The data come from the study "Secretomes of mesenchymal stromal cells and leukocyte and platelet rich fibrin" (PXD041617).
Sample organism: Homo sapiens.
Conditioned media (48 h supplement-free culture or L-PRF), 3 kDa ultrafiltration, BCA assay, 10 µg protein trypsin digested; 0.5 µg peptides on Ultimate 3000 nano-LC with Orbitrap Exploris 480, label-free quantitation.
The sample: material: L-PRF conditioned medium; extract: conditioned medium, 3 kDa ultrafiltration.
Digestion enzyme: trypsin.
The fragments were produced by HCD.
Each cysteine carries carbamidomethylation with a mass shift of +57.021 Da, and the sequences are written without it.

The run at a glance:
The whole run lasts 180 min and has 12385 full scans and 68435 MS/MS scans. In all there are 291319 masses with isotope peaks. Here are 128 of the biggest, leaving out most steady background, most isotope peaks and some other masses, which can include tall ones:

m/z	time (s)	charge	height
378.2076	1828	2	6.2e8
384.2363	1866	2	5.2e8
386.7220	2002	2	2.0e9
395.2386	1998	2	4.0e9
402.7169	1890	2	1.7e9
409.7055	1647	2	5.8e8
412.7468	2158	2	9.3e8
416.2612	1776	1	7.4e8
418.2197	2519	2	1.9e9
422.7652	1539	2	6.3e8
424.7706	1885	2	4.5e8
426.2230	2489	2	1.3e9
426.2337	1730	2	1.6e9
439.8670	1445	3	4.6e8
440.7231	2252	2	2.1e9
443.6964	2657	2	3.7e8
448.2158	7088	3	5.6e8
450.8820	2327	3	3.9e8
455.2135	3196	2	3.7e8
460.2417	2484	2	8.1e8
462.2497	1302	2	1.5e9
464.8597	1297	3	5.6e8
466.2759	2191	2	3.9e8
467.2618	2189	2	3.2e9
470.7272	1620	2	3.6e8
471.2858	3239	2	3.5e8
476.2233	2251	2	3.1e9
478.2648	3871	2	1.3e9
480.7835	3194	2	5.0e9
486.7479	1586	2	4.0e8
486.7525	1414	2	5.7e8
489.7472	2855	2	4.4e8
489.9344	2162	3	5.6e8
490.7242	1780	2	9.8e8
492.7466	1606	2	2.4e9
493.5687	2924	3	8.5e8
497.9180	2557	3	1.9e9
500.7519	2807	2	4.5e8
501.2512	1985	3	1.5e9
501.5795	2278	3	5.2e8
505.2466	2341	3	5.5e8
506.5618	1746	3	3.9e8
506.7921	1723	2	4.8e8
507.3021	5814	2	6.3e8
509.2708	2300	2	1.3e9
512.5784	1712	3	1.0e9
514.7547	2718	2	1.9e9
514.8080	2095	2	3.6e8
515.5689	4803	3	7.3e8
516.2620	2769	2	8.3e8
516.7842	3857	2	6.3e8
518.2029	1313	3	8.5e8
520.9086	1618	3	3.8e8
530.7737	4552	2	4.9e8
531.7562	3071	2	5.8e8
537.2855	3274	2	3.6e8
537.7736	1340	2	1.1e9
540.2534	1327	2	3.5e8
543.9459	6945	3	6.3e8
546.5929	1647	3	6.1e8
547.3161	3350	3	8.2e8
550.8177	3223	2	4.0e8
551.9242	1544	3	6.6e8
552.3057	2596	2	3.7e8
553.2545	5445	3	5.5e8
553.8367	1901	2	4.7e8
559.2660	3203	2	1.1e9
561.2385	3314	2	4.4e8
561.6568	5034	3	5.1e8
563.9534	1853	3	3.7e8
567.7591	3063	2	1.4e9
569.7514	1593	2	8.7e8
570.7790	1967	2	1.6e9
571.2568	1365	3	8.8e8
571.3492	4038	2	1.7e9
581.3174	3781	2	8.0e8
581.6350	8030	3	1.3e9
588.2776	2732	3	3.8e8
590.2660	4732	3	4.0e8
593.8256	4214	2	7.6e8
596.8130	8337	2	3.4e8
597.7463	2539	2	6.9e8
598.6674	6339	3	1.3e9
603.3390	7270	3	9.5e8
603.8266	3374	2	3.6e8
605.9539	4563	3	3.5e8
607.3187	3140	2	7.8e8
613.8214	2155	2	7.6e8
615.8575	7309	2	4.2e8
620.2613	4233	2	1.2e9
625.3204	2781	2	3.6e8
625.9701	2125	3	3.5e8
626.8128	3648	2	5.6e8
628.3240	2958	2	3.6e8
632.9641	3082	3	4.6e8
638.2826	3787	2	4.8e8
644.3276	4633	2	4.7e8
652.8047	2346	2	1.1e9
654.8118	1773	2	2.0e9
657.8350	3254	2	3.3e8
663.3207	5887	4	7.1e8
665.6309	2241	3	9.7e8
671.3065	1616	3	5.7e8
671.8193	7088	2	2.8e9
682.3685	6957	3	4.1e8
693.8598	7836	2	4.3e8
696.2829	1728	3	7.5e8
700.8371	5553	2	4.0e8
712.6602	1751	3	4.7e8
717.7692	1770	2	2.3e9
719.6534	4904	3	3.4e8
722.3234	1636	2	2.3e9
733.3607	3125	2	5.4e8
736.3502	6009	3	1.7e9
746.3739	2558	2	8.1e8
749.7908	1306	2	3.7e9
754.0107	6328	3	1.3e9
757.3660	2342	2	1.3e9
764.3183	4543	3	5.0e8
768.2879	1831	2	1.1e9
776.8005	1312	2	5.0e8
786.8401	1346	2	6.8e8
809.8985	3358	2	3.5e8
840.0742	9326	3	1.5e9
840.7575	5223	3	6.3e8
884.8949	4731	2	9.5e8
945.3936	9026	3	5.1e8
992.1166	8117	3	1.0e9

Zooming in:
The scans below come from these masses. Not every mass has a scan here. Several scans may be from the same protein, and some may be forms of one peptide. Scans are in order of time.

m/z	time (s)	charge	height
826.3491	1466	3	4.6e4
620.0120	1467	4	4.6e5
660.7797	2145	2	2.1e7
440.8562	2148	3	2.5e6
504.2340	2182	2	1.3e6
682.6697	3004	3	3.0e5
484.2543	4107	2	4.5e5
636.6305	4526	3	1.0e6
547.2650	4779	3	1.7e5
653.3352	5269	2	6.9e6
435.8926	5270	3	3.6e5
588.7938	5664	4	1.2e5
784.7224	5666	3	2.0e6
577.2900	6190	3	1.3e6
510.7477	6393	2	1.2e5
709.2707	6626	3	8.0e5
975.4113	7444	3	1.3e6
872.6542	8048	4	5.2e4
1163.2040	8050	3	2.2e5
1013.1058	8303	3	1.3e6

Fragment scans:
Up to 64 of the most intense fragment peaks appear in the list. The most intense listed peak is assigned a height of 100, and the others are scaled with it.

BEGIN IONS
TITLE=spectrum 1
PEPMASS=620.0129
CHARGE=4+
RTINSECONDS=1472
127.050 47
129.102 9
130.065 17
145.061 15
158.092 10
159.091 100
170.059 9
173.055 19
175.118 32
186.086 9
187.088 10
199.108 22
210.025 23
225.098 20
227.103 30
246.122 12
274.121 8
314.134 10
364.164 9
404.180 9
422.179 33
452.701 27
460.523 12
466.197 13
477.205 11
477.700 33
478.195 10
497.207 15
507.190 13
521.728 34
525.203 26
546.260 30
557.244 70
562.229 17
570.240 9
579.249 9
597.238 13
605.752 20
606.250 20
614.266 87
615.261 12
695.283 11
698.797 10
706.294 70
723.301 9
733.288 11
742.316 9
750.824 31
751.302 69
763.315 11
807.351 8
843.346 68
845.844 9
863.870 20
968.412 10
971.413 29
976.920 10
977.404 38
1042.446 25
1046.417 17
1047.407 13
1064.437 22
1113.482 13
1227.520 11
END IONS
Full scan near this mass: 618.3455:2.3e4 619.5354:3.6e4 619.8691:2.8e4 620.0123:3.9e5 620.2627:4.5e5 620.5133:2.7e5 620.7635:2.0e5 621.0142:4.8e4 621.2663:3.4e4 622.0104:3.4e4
Fragment annotation: y1 +R (175.12), y4 +QQD (546.26), y5 +C (706.29), y6 +H (843.35), y6(2+) (422.18), y7 +Q (971.41), y8 +A (1042.45), y8(2+) (521.73), y9 +A (1113.48), y9(2+) (557.24), y10 +N (1227.52), y10(2+) (614.27), y12(2+) +SW (750.82), y14(2+) +PE (863.87), y16(2+) +PE (976.92), y20(3+) (807.35), b2 +GD (173.06), b5 +QSH (525.20), b7 +PE (751.30), b9 +PE (977.40), b10 +S (1064.44), y1-NH3 (158.09), y7-H2O(2+) (477.21), y7-NH3(2+) (477.70), y10-NH3(2+) (605.75), y11-NH3(2+) (698.80), y12-NH3(2+) (742.32), y16-NH3(2+) (968.41), b5-H2O (507.19), b7-H2O (733.29), b10-H2O (1046.42), b10-NH3 (1047.41), a2 (145.06), a5 (497.21), a7 (723.30), int NA (186.09), int PE-CO (199.11), int SH (225.10), int PE (227.10), int SW-CO (246.12), int SW (274.12), int PES (314.13), int HPE (364.16), W immonium (159.09), y10-NH3(2+) 13C (606.25)
Candidate peptides:
1. GDQSHPEPESWNAAQHCQQDR [99%]

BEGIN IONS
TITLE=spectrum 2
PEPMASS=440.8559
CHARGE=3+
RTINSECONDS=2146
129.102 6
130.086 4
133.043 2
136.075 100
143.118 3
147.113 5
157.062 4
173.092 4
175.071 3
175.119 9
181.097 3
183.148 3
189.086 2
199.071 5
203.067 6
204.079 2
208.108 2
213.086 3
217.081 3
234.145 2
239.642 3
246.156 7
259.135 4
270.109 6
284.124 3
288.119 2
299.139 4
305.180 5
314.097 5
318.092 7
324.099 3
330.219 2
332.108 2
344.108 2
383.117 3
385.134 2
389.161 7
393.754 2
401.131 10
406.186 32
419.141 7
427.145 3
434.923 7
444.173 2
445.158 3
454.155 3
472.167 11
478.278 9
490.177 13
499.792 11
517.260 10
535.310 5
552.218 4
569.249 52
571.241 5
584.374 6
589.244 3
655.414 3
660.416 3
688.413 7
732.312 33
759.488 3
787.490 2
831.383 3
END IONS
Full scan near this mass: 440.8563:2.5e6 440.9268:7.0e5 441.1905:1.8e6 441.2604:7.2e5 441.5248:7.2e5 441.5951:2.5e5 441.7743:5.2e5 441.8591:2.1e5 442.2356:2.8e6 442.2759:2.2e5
Fragment annotation: y1 +R (175.12), y2 +A (246.16), y3 +C (406.19), y4 +Y (569.25), y5 +Y (732.31), y6 +V (831.38), b2 +SD (203.07), b3 +D (318.09), b4 +T (419.14), b5 +A (490.18), b6 +V (589.24), y3-NH3 (389.16), y4-NH3 (552.22), b4-H2O (401.13), b5-H2O (472.17), a2 (175.07), int TA (173.09), int DT-CO (189.09), int DT-H2O (199.07), int DT (217.08), int DTA-H2O (270.11), int DTA (288.12), int DDT-H2O (314.10), int YC (324.10), int DDT (332.11), C(cam) immonium (133.04), Y immonium (136.08)
Candidate peptides:
1. SDDTAVYYCAR [99%]

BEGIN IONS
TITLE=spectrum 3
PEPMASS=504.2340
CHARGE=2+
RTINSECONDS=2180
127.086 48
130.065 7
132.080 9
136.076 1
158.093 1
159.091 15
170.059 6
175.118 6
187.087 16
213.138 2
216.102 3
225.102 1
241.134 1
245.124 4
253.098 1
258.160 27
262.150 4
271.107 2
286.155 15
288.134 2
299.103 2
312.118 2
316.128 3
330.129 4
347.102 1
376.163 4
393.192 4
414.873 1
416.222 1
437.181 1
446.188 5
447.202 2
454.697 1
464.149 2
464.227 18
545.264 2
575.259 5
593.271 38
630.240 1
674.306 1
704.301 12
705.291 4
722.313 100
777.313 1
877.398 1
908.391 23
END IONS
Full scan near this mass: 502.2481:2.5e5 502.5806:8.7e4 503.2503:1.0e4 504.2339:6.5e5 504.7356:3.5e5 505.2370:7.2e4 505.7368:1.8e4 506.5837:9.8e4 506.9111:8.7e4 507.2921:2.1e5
Fragment annotation: y1 +R (175.12), y2 +S (262.15), y3 +M (393.19), y4 +A (464.23), y5 +E (593.27), y6 +E (722.31), y7 +W (908.39), y7(2+) (454.70), b2 +VW (286.16), y1-NH3 (158.09), y2-NH3 (245.12), y3-NH3 (376.16), y4-NH3 (447.20), y5-H2O (575.26), y5-H2O(2+) (288.13), y6-H2O (704.30), y6-NH3 (705.29), y7-NH3(2+) (446.19), a2 (258.16), int EEA-H2O (312.12), int WE (316.13), int EEA (330.13), W immonium (159.09)
Candidate peptides:
1. VWEEAMSR [99%]

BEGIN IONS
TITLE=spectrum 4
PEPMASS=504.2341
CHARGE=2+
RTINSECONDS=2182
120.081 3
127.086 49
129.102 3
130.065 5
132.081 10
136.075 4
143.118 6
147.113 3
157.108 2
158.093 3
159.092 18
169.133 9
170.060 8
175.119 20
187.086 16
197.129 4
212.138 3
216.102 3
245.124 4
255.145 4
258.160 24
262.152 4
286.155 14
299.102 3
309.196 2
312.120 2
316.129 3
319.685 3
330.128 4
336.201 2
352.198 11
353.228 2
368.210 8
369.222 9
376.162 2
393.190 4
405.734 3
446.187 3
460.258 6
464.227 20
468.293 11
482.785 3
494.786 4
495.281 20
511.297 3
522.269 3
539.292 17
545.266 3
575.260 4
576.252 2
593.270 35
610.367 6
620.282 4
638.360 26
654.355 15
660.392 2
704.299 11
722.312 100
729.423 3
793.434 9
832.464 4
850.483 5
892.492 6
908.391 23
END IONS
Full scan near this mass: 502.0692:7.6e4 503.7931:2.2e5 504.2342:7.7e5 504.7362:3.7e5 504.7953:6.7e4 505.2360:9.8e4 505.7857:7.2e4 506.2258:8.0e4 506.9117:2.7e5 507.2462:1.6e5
Same precursor as scan 3 and at about the same time. Recurring here: that scan's b2, y1, y2, y3, y4, y5, y6 and y7.
Fragment annotation: y1 +R (175.12), y2 +S (262.15), y3 +M (393.19), y4 +A (464.23), y5 +E (593.27), y6 +E (722.31), y7 +W (908.39), b2 +VW (286.16), y1-H2O (157.11), y1-NH3 (158.09), y2-NH3 (245.12), y3-NH3 (376.16), y5-H2O (575.26), y6-H2O (704.30), y7-NH3(2+) (446.19), a2 (258.16), int EEA-H2O (312.12), int WE (316.13), int EEA (330.13), W immonium (159.09)
Candidate peptides:
1. VWEEAMSR [99%]

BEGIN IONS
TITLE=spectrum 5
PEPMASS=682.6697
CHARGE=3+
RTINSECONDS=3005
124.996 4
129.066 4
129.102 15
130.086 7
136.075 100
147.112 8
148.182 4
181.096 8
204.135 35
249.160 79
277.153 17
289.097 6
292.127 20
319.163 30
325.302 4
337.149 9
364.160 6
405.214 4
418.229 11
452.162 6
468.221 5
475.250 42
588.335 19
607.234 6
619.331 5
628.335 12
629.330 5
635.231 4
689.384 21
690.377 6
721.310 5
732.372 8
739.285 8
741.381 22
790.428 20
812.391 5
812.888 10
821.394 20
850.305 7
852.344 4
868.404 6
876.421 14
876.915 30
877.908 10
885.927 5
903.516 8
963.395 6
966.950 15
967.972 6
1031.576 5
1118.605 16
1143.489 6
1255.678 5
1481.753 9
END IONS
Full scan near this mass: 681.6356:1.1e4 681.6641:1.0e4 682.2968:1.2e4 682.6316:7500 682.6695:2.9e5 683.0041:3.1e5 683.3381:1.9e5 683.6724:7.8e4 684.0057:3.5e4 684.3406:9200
Fragment annotation: y1 +K (147.11), y2 +G (204.14), y3 +D (319.16), y4 +V (418.23), y5 +G (475.25), y6 +L (588.34), y7 +T (689.38), y8 +T (790.43), y9 +L (903.52), y10 +Q (1031.58), y11 +S (1118.61), y12 +H (1255.68), y12(2+) (628.34), y14 +PE (1481.75), y14(2+) (741.38), y15(2+) +C (821.39), y17(2+) +YQ (966.95), b2 +IY (277.15), b3 +Q (405.21), b9 (1143.49), y1-H2O (129.10), y1-NH3 (130.09), y12-H2O(2+) (619.33), y14-H2O(2+) (732.37), y15-H2O(2+) (812.39), y15-NH3(2+) (812.89), y16-H2O(2+) (876.42), y16-NH3(2+) (876.92), a2 (249.16), int QC (289.10), int YQ (292.13), int PEH (364.16), int YQC (452.16), Y immonium (136.08)
Candidate peptides:
1. IYQCPEHSQLTTLGVDGK [99%]

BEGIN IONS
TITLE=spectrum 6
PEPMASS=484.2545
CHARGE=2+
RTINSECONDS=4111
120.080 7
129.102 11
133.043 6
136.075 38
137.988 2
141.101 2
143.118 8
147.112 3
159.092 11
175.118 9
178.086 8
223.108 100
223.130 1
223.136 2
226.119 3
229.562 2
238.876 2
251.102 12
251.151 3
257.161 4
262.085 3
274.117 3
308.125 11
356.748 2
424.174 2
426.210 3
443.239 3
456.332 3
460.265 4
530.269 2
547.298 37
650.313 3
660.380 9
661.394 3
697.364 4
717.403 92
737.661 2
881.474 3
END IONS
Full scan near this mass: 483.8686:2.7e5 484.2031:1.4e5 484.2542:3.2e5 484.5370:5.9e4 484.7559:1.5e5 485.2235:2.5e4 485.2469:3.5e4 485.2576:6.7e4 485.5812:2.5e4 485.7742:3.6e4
Fragment annotation: y1 +R (175.12), y3 +WV (460.27), y4 +S (547.30), y5 +I (660.38), y6 +G (717.40), b2 +SY (251.10), b3 +G (308.13), y2-NH3 (257.16), y3-NH3 (443.24), y4-NH3 (530.27), a2 (223.11), int SW (274.12), Y immonium (136.08), W immonium (159.09)
Candidate peptides:
1. SYGISWVR [99%]

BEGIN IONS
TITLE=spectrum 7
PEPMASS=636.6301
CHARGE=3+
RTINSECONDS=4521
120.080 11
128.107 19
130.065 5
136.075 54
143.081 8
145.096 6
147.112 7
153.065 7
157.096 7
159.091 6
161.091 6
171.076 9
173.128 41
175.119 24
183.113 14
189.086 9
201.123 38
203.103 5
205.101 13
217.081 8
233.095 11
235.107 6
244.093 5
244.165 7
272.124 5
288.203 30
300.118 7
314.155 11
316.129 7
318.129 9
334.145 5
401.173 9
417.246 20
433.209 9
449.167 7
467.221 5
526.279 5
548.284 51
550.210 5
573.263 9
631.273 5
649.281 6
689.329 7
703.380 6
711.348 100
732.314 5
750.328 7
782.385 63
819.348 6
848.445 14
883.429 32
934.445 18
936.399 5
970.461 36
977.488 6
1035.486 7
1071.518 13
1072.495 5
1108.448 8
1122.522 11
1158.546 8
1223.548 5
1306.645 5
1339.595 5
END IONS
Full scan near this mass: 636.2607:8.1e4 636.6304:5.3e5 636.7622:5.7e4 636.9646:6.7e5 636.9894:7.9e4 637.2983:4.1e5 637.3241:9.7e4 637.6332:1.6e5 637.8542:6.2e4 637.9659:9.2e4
Fragment annotation: y1 +R (175.12), y2 +L (288.20), y3 +E (417.25), y4 +M (548.28), y5 +Y (711.35), y6 +A (782.39), y7 +T (883.43), y8 +S (970.46), y9 +T (1071.52), y10 +S (1158.55), b2 +VT (201.12), b4 +MT (433.21), b6 +TD (649.28), b7 +T (750.33), b2-H2O (183.11), b3-H2O (314.16), b6-H2O (631.27), b7-H2O (732.31), b8-H2O (819.35), a2 (173.13), int TS-CO (161.09), int TS-H2O (171.08), int TS (189.09), int TT (203.10), int TM-CO (205.10), int TD (217.08), int TM (233.10), int AY (235.11), int TTD-H2O (300.12), int TMT-H2O (316.13), int TTD (318.13), int TMT (334.15), int MTTD (449.17), Y immonium (136.08)
Candidate peptides:
1. VTMTTDTSTSTAYMELR [99%]

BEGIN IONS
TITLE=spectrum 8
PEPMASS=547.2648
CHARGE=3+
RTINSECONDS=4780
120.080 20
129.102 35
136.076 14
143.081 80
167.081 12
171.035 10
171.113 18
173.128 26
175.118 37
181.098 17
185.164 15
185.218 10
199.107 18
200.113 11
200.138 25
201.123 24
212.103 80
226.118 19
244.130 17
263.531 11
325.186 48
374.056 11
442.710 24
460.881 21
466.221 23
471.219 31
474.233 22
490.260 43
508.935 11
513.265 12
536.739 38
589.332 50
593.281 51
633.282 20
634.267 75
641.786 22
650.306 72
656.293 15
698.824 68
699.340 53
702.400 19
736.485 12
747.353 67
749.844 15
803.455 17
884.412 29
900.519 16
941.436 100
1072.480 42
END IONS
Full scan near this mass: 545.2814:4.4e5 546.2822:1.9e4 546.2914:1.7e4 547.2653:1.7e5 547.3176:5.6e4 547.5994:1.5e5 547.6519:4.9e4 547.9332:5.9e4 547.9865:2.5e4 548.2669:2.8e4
Fragment annotation: y1 +R (175.12), y4 +GNQ (474.23), y5 +C (634.27), y6 +L (747.35), y7 +H (884.41), y7(2+) (442.71), y8 +G (941.44), y8(2+) (471.22), y9 +M (1072.48), y9(2+) (536.74), y10(2+) +L (593.28), y11(2+) +N (650.31), y12(2+) +P (698.82), y12(3+) (466.22), b1 +(+43.01)-V (143.08), b2 +T (244.13), b6 (699.34), y11-NH3(2+) (641.79), b2-H2O (226.12), int TP-CO (171.11), int TP-H2O (181.10), int TP (199.11), int PN (212.10), int PNL (325.19)
Candidate peptides:
1. (+43.01)-VTPNLMGHLCGNQR [80%]

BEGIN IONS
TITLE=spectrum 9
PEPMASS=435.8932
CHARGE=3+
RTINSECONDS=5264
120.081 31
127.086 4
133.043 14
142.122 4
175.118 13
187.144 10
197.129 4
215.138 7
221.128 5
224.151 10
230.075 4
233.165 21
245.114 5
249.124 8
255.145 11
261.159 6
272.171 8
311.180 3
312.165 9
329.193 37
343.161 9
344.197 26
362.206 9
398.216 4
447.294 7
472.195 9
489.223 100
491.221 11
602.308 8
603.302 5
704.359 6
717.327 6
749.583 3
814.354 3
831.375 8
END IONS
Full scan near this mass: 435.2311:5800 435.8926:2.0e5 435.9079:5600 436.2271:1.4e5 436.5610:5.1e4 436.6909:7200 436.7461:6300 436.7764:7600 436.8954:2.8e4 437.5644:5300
Fragment annotation: y1 +R (175.12), y2 +P (272.17), y3 +G (329.19), y4 +C (489.22), y4(2+) (245.11), y5 +L (602.31), y6 +D (717.33), y7 +N (831.38), b2 +LT (215.14), b3 +F (362.21), b6 +IND (704.36), y2-NH3 (255.15), y3-H2O (311.18), y3-NH3 (312.17), y4-NH3 (472.20), y7-NH3 (814.35), b2-H2O (197.13), b3-H2O (344.20), a2 (187.14), int TF-CO (221.13), int ND (230.08), int FI-CO (233.17), int TF (249.12), int FI (261.16), int IND (343.16), F immonium (120.08), C(cam) immonium (133.04)
Candidate peptides:
1. LTFINDLCGPR [99%]

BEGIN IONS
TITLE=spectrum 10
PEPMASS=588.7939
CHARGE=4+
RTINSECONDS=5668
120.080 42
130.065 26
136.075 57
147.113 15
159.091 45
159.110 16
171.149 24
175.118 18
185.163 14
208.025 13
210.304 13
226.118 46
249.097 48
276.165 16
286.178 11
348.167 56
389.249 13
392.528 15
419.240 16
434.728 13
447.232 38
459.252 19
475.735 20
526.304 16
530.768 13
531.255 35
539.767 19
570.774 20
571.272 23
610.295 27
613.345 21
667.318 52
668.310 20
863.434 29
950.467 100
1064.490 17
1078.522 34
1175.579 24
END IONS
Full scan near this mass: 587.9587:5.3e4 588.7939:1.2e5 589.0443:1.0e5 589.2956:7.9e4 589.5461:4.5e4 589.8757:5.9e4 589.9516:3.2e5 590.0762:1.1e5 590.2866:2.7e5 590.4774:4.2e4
Fragment annotation: y1 +R (175.12), y2 +T (276.17), y3 +L (389.25), y4 +H (526.30), y5 +S (613.35), y7 +SY (863.43), y9 +QS (1078.52), y9(2+) (539.77), y10 +P (1175.58), y10(3+) (392.53), b2 +(-17.03)-QH (249.10), b3 +V (348.17), b4 +V (447.23), b5 +Y (610.30), b6 +G (667.32), b8(2+) +PW (475.74), b9 +N (1064.49), y9-H2O(2+) (530.77), y9-NH3(2+) (531.26), a4 (419.24), int PQ (226.12), Y immonium (136.08), W immonium (159.09)
Candidate peptides:
1. (-17.03)-QHVVYGPWNLPQSSYSHLTR [99%]

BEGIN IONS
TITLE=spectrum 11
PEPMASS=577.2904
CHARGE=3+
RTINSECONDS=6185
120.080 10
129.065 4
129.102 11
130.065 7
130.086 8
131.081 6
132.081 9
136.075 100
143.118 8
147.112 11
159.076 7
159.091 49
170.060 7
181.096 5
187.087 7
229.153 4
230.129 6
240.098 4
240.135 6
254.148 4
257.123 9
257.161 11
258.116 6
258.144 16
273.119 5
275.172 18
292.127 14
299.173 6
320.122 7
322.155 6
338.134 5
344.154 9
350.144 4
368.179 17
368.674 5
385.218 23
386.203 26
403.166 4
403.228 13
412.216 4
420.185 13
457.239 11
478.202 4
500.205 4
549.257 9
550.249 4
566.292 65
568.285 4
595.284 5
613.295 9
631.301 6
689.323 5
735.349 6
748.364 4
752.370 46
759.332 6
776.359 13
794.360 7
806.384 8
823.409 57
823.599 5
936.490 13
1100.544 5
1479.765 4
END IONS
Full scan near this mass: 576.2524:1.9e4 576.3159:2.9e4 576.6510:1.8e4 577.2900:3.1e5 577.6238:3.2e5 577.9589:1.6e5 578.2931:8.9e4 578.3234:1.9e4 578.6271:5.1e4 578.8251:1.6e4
Fragment annotation: y1 +K (147.11), y2 +Q (275.17), y3 +Q (403.23), y4 +Y (566.29), y5 +W (752.37), y6 +A (823.41), y7 +L (936.49), b2 +AS (159.08), b4 +QG (344.15), b5 +I (457.24), b7 +SS (631.30), b8 +Y (794.36), y1-H2O (129.10), y1-NH3 (130.09), y2-H2O (257.16), y2-NH3 (258.14), y3-H2O (385.22), y3-NH3 (386.20), y5-NH3 (735.35), y5-NH3(2+) (368.18), y6-NH3 (806.38), b7-H2O (613.30), b8-H2O (776.36), a2 (131.08), int QQ (257.12), int SQG (273.12), int YQ (292.13), int QGI (299.17), int SSY-H2O (320.12), int SSY (338.13), int YQQ (420.19), Y immonium (136.08), W immonium (159.09)
Candidate peptides:
1. ASQGISSYLAWYQQK [99%]

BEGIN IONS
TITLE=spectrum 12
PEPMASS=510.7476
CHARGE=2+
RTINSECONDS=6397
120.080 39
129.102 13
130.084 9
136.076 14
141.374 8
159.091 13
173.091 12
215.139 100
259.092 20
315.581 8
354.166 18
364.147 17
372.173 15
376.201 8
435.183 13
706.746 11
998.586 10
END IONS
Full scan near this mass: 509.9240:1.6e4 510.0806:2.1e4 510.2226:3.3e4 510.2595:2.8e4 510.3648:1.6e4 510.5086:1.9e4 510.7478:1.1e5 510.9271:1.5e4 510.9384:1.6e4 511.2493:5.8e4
Fragment annotation: y2 +PV (215.14), b2 +EE (259.09), b3 +L (372.17), b3-H2O (354.17), int AT (173.09), F immonium (120.08)
Candidate peptides:
1. EELATFDPV [65%]

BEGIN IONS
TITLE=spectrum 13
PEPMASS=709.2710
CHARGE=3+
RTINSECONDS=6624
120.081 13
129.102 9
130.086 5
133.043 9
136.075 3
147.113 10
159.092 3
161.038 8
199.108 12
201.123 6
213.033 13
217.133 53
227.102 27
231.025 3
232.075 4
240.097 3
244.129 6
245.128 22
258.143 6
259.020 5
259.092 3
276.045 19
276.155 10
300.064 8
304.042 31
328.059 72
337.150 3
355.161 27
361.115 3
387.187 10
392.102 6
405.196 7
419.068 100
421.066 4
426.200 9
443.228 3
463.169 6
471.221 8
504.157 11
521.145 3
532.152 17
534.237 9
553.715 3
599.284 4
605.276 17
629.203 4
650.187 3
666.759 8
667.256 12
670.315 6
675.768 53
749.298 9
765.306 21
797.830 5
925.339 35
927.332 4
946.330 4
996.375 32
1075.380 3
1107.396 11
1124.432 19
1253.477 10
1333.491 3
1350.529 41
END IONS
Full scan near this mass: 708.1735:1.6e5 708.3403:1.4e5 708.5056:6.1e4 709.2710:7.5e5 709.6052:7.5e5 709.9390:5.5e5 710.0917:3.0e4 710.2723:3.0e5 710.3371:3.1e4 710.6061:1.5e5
Fragment annotation: nothing assigned
Candidate peptides: no confident match

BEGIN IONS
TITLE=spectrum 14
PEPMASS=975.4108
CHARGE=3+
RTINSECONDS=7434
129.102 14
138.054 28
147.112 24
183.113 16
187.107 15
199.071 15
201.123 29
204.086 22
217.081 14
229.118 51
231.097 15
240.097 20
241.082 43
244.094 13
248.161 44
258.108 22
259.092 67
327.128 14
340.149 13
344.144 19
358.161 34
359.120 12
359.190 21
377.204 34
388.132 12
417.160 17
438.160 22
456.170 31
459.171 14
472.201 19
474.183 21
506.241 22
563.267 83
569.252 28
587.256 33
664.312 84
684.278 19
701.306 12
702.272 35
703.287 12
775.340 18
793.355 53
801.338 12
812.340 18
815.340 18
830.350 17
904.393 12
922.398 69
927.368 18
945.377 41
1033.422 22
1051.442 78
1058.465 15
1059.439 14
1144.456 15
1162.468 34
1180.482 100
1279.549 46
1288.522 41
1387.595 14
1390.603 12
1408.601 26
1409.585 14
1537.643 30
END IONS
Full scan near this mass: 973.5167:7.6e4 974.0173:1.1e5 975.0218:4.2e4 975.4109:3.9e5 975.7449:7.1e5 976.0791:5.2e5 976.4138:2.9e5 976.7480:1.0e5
Fragment annotation: y1 +K (147.11), y2 +T (248.16), y3 +E (377.20), y4 +E (506.24), y5 +G (563.27), y6 +T (664.31), y7 +E (793.36), y8 +E (922.40), y9 +E (1051.44), y10 +E (1180.48), y11 +V (1279.55), y12 +E (1408.60), y13 +E (1537.64), b2 +EQ (258.11), b4 +SE (474.18), b7 +LDQ (830.35), b8 +D (945.38), b9 +L (1058.47), b11 +DD (1288.52), b12 +V (1387.60), y1-H2O (129.10), y3-H2O (359.19), y7-H2O (775.34), y8-H2O (904.39), y9-H2O (1033.42), y10-H2O (1162.47), y12-H2O (1390.60), b2-H2O (240.10), b2-NH3 (241.08), b3-H2O (327.13), b4-H2O (456.17), b5-H2O (569.25), b6-H2O (684.28), b7-H2O (812.34), b8-H2O (927.37), int SE-H2O (199.07), int LD-CO (201.12), int SE (217.08), int LD (229.12), int ET (231.10), int DQ (244.09), int EE (259.09), int ELD-H2O (340.15), int DLD (344.14), int ELD (358.16), int DQD (359.12), int EEE (388.13), int EETG (417.16), int DLDD (459.17), int LDQD (472.20)
Candidate peptides:
1. EQSELDQDLDDVEEVEEEETGEETK [99%]

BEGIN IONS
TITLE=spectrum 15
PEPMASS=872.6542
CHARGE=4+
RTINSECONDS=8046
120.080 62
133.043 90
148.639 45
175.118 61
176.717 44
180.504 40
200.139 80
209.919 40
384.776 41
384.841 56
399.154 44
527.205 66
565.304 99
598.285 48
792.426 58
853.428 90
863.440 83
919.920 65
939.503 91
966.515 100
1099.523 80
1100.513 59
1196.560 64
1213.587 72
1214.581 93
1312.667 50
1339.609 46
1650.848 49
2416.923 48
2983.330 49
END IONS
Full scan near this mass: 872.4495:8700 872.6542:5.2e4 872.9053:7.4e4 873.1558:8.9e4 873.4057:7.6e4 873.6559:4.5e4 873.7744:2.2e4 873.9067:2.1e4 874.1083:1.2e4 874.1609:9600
Fragment annotation: y1 +R (175.12), y4 +NYL (565.30), y6 +NI (792.43), y7 +F (939.50), y8 +C (1099.52), y9 +N (1213.59), y10 +V (1312.67), y15(2+) (919.92), b7 (853.43), b8 +L (966.52), y9-NH3 (1196.56), b22-H2O(2+) (1339.61), a2 (200.14), int PGDEQ (527.21), F immonium (120.08), C(cam) immonium (133.04), y9 13C (1214.58)
Candidate peptides:
1. NIWRDPALCCYLSPGDEQVNCFNINYLR [90%]

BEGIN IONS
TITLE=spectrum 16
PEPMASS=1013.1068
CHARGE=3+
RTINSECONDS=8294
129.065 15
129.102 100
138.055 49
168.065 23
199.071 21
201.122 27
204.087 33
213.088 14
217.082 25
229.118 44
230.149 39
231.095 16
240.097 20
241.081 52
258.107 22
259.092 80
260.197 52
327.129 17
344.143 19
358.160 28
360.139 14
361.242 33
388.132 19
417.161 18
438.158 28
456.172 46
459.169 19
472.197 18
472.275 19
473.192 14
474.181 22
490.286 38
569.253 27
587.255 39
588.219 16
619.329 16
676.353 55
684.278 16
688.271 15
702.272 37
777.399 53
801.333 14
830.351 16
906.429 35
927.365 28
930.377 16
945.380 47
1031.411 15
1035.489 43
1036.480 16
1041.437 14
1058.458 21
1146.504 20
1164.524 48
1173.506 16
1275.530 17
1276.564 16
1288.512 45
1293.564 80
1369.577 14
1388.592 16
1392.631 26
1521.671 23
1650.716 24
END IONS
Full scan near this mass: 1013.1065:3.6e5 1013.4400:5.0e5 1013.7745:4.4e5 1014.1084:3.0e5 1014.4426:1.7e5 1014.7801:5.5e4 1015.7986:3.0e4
Compared with scan 14, the neutral mass is about 113.09 Da heavier. Recurring here: scan 14's b2, b4, b7, b8, b9 and b11. Shifted by that mass: that scan's y1 to 260.20 (y2 here), y2 to 361.24 (y3 here), y3 to 490.29 (y4 here), y4 to 619.33 (y5 here), y5 to 676.35 (y6 here).
Fragment annotation: y2 +KL (260.20), y3 +T (361.24), y4 +E (490.29), y5 +E (619.33), y6 +G (676.35), y7 +T (777.40), y8 +E (906.43), y9 +E (1035.49), y10 +E (1164.52), y11 +E (1293.56), y12 +V (1392.63), y13 +E (1521.67), y14 +E (1650.72), b2 +EQ (258.11), b4 +SE (474.18), b7 +LDQ (830.35), b8 +D (945.38), b9 +L (1058.46), b11 +DD (1288.51), y4-H2O (472.28), y10-H2O (1146.50), b2-H2O (240.10), b2-NH3 (241.08), b3-H2O (327.13), b4-H2O (456.17), b5-H2O (569.25), b6-H2O (684.28), b8-H2O (927.37), b9-NH3 (1041.44), b12-H2O (1369.58), int SE-H2O (199.07), int LD-CO (201.12), int ET-H2O (213.09), int SE (217.08), int LD (229.12), int TK (230.15), int ET (231.10), int EE (259.09), int DLD (344.14), int ELD (358.16), int EET (360.14), int EEE (388.13), int EETG (417.16), int DLDD (459.17)
Candidate peptides:
1. EQSELDQDLDDVEEVEEEETGEETKL [99%]

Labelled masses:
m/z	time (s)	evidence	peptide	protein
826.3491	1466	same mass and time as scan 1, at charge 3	GDQSHPEPESWNAAQHCQQDR	ECM1
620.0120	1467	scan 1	GDQSHPEPESWNAAQHCQQDR	ECM1
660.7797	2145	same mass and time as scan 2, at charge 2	SDDTAVYYCAR	IGHV1-18 (or a close relative)
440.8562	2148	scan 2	SDDTAVYYCAR	IGHV1-18 (or a close relative)
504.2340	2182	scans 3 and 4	VWEEAMSR	ECM1
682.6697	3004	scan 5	IYQCPEHSQLTTLGVDGK	APOM
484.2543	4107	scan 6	SYGISWVR	IGHV1-18
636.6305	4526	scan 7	VTMTTDTSTSTAYMELR	IGHV1-18
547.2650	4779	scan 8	(+43.01)-VTPNLMGHLCGNQR (uncertain)	ECM1, if the peptide is right
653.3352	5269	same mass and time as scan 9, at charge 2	LTFINDLCGPR	ECM1
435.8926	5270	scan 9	LTFINDLCGPR	ECM1
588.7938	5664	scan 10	(-17.03)-QHVVYGPWNLPQSSYSHLTR	ECM1
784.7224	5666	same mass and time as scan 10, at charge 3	(-17.03)-QHVVYGPWNLPQSSYSHLTR	ECM1
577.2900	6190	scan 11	ASQGISSYLAWYQQK	IGKV1-9 (or a close relative)
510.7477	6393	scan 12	EELATFDPV (uncertain)	APOM, if the peptide is right
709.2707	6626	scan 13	unlabelled	-
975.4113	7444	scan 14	EQSELDQDLDDVEEVEEEETGEETK	NAP1L1
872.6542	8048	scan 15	NIWRDPALCCYLSPGDEQVNCFNINYLR	ECM1
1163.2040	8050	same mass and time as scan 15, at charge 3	NIWRDPALCCYLSPGDEQVNCFNINYLR	ECM1
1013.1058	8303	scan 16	EQSELDQDLDDVEEVEEEETGEETKL	NAP1L1

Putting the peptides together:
- Scans 1, 3, 4, 9, 10 and 15: 5 peptides of Extracellular matrix protein 1 (ECM1, Q16610). These scans cover residues 135-155, 186-205, 236-243, 466-476 and 478-505 of its 540 residues. Scan 8 may belong here too.
- Scans 2, 6 and 7: 3 peptides of Immunoglobulin heavy variable 1-18 (IGHV1-18, A0A0C4DH31). These scans cover residues 50-57, 87-103 and 107-117 of its 117 residues. 1 of the peptides could also come from a close relative.
- Scans 14 and 16: 2 peptides of Nucleosome assembly protein 1-like 1 (NAP1L1, P55209). These scans cover residues 8-33 of its 391 residues.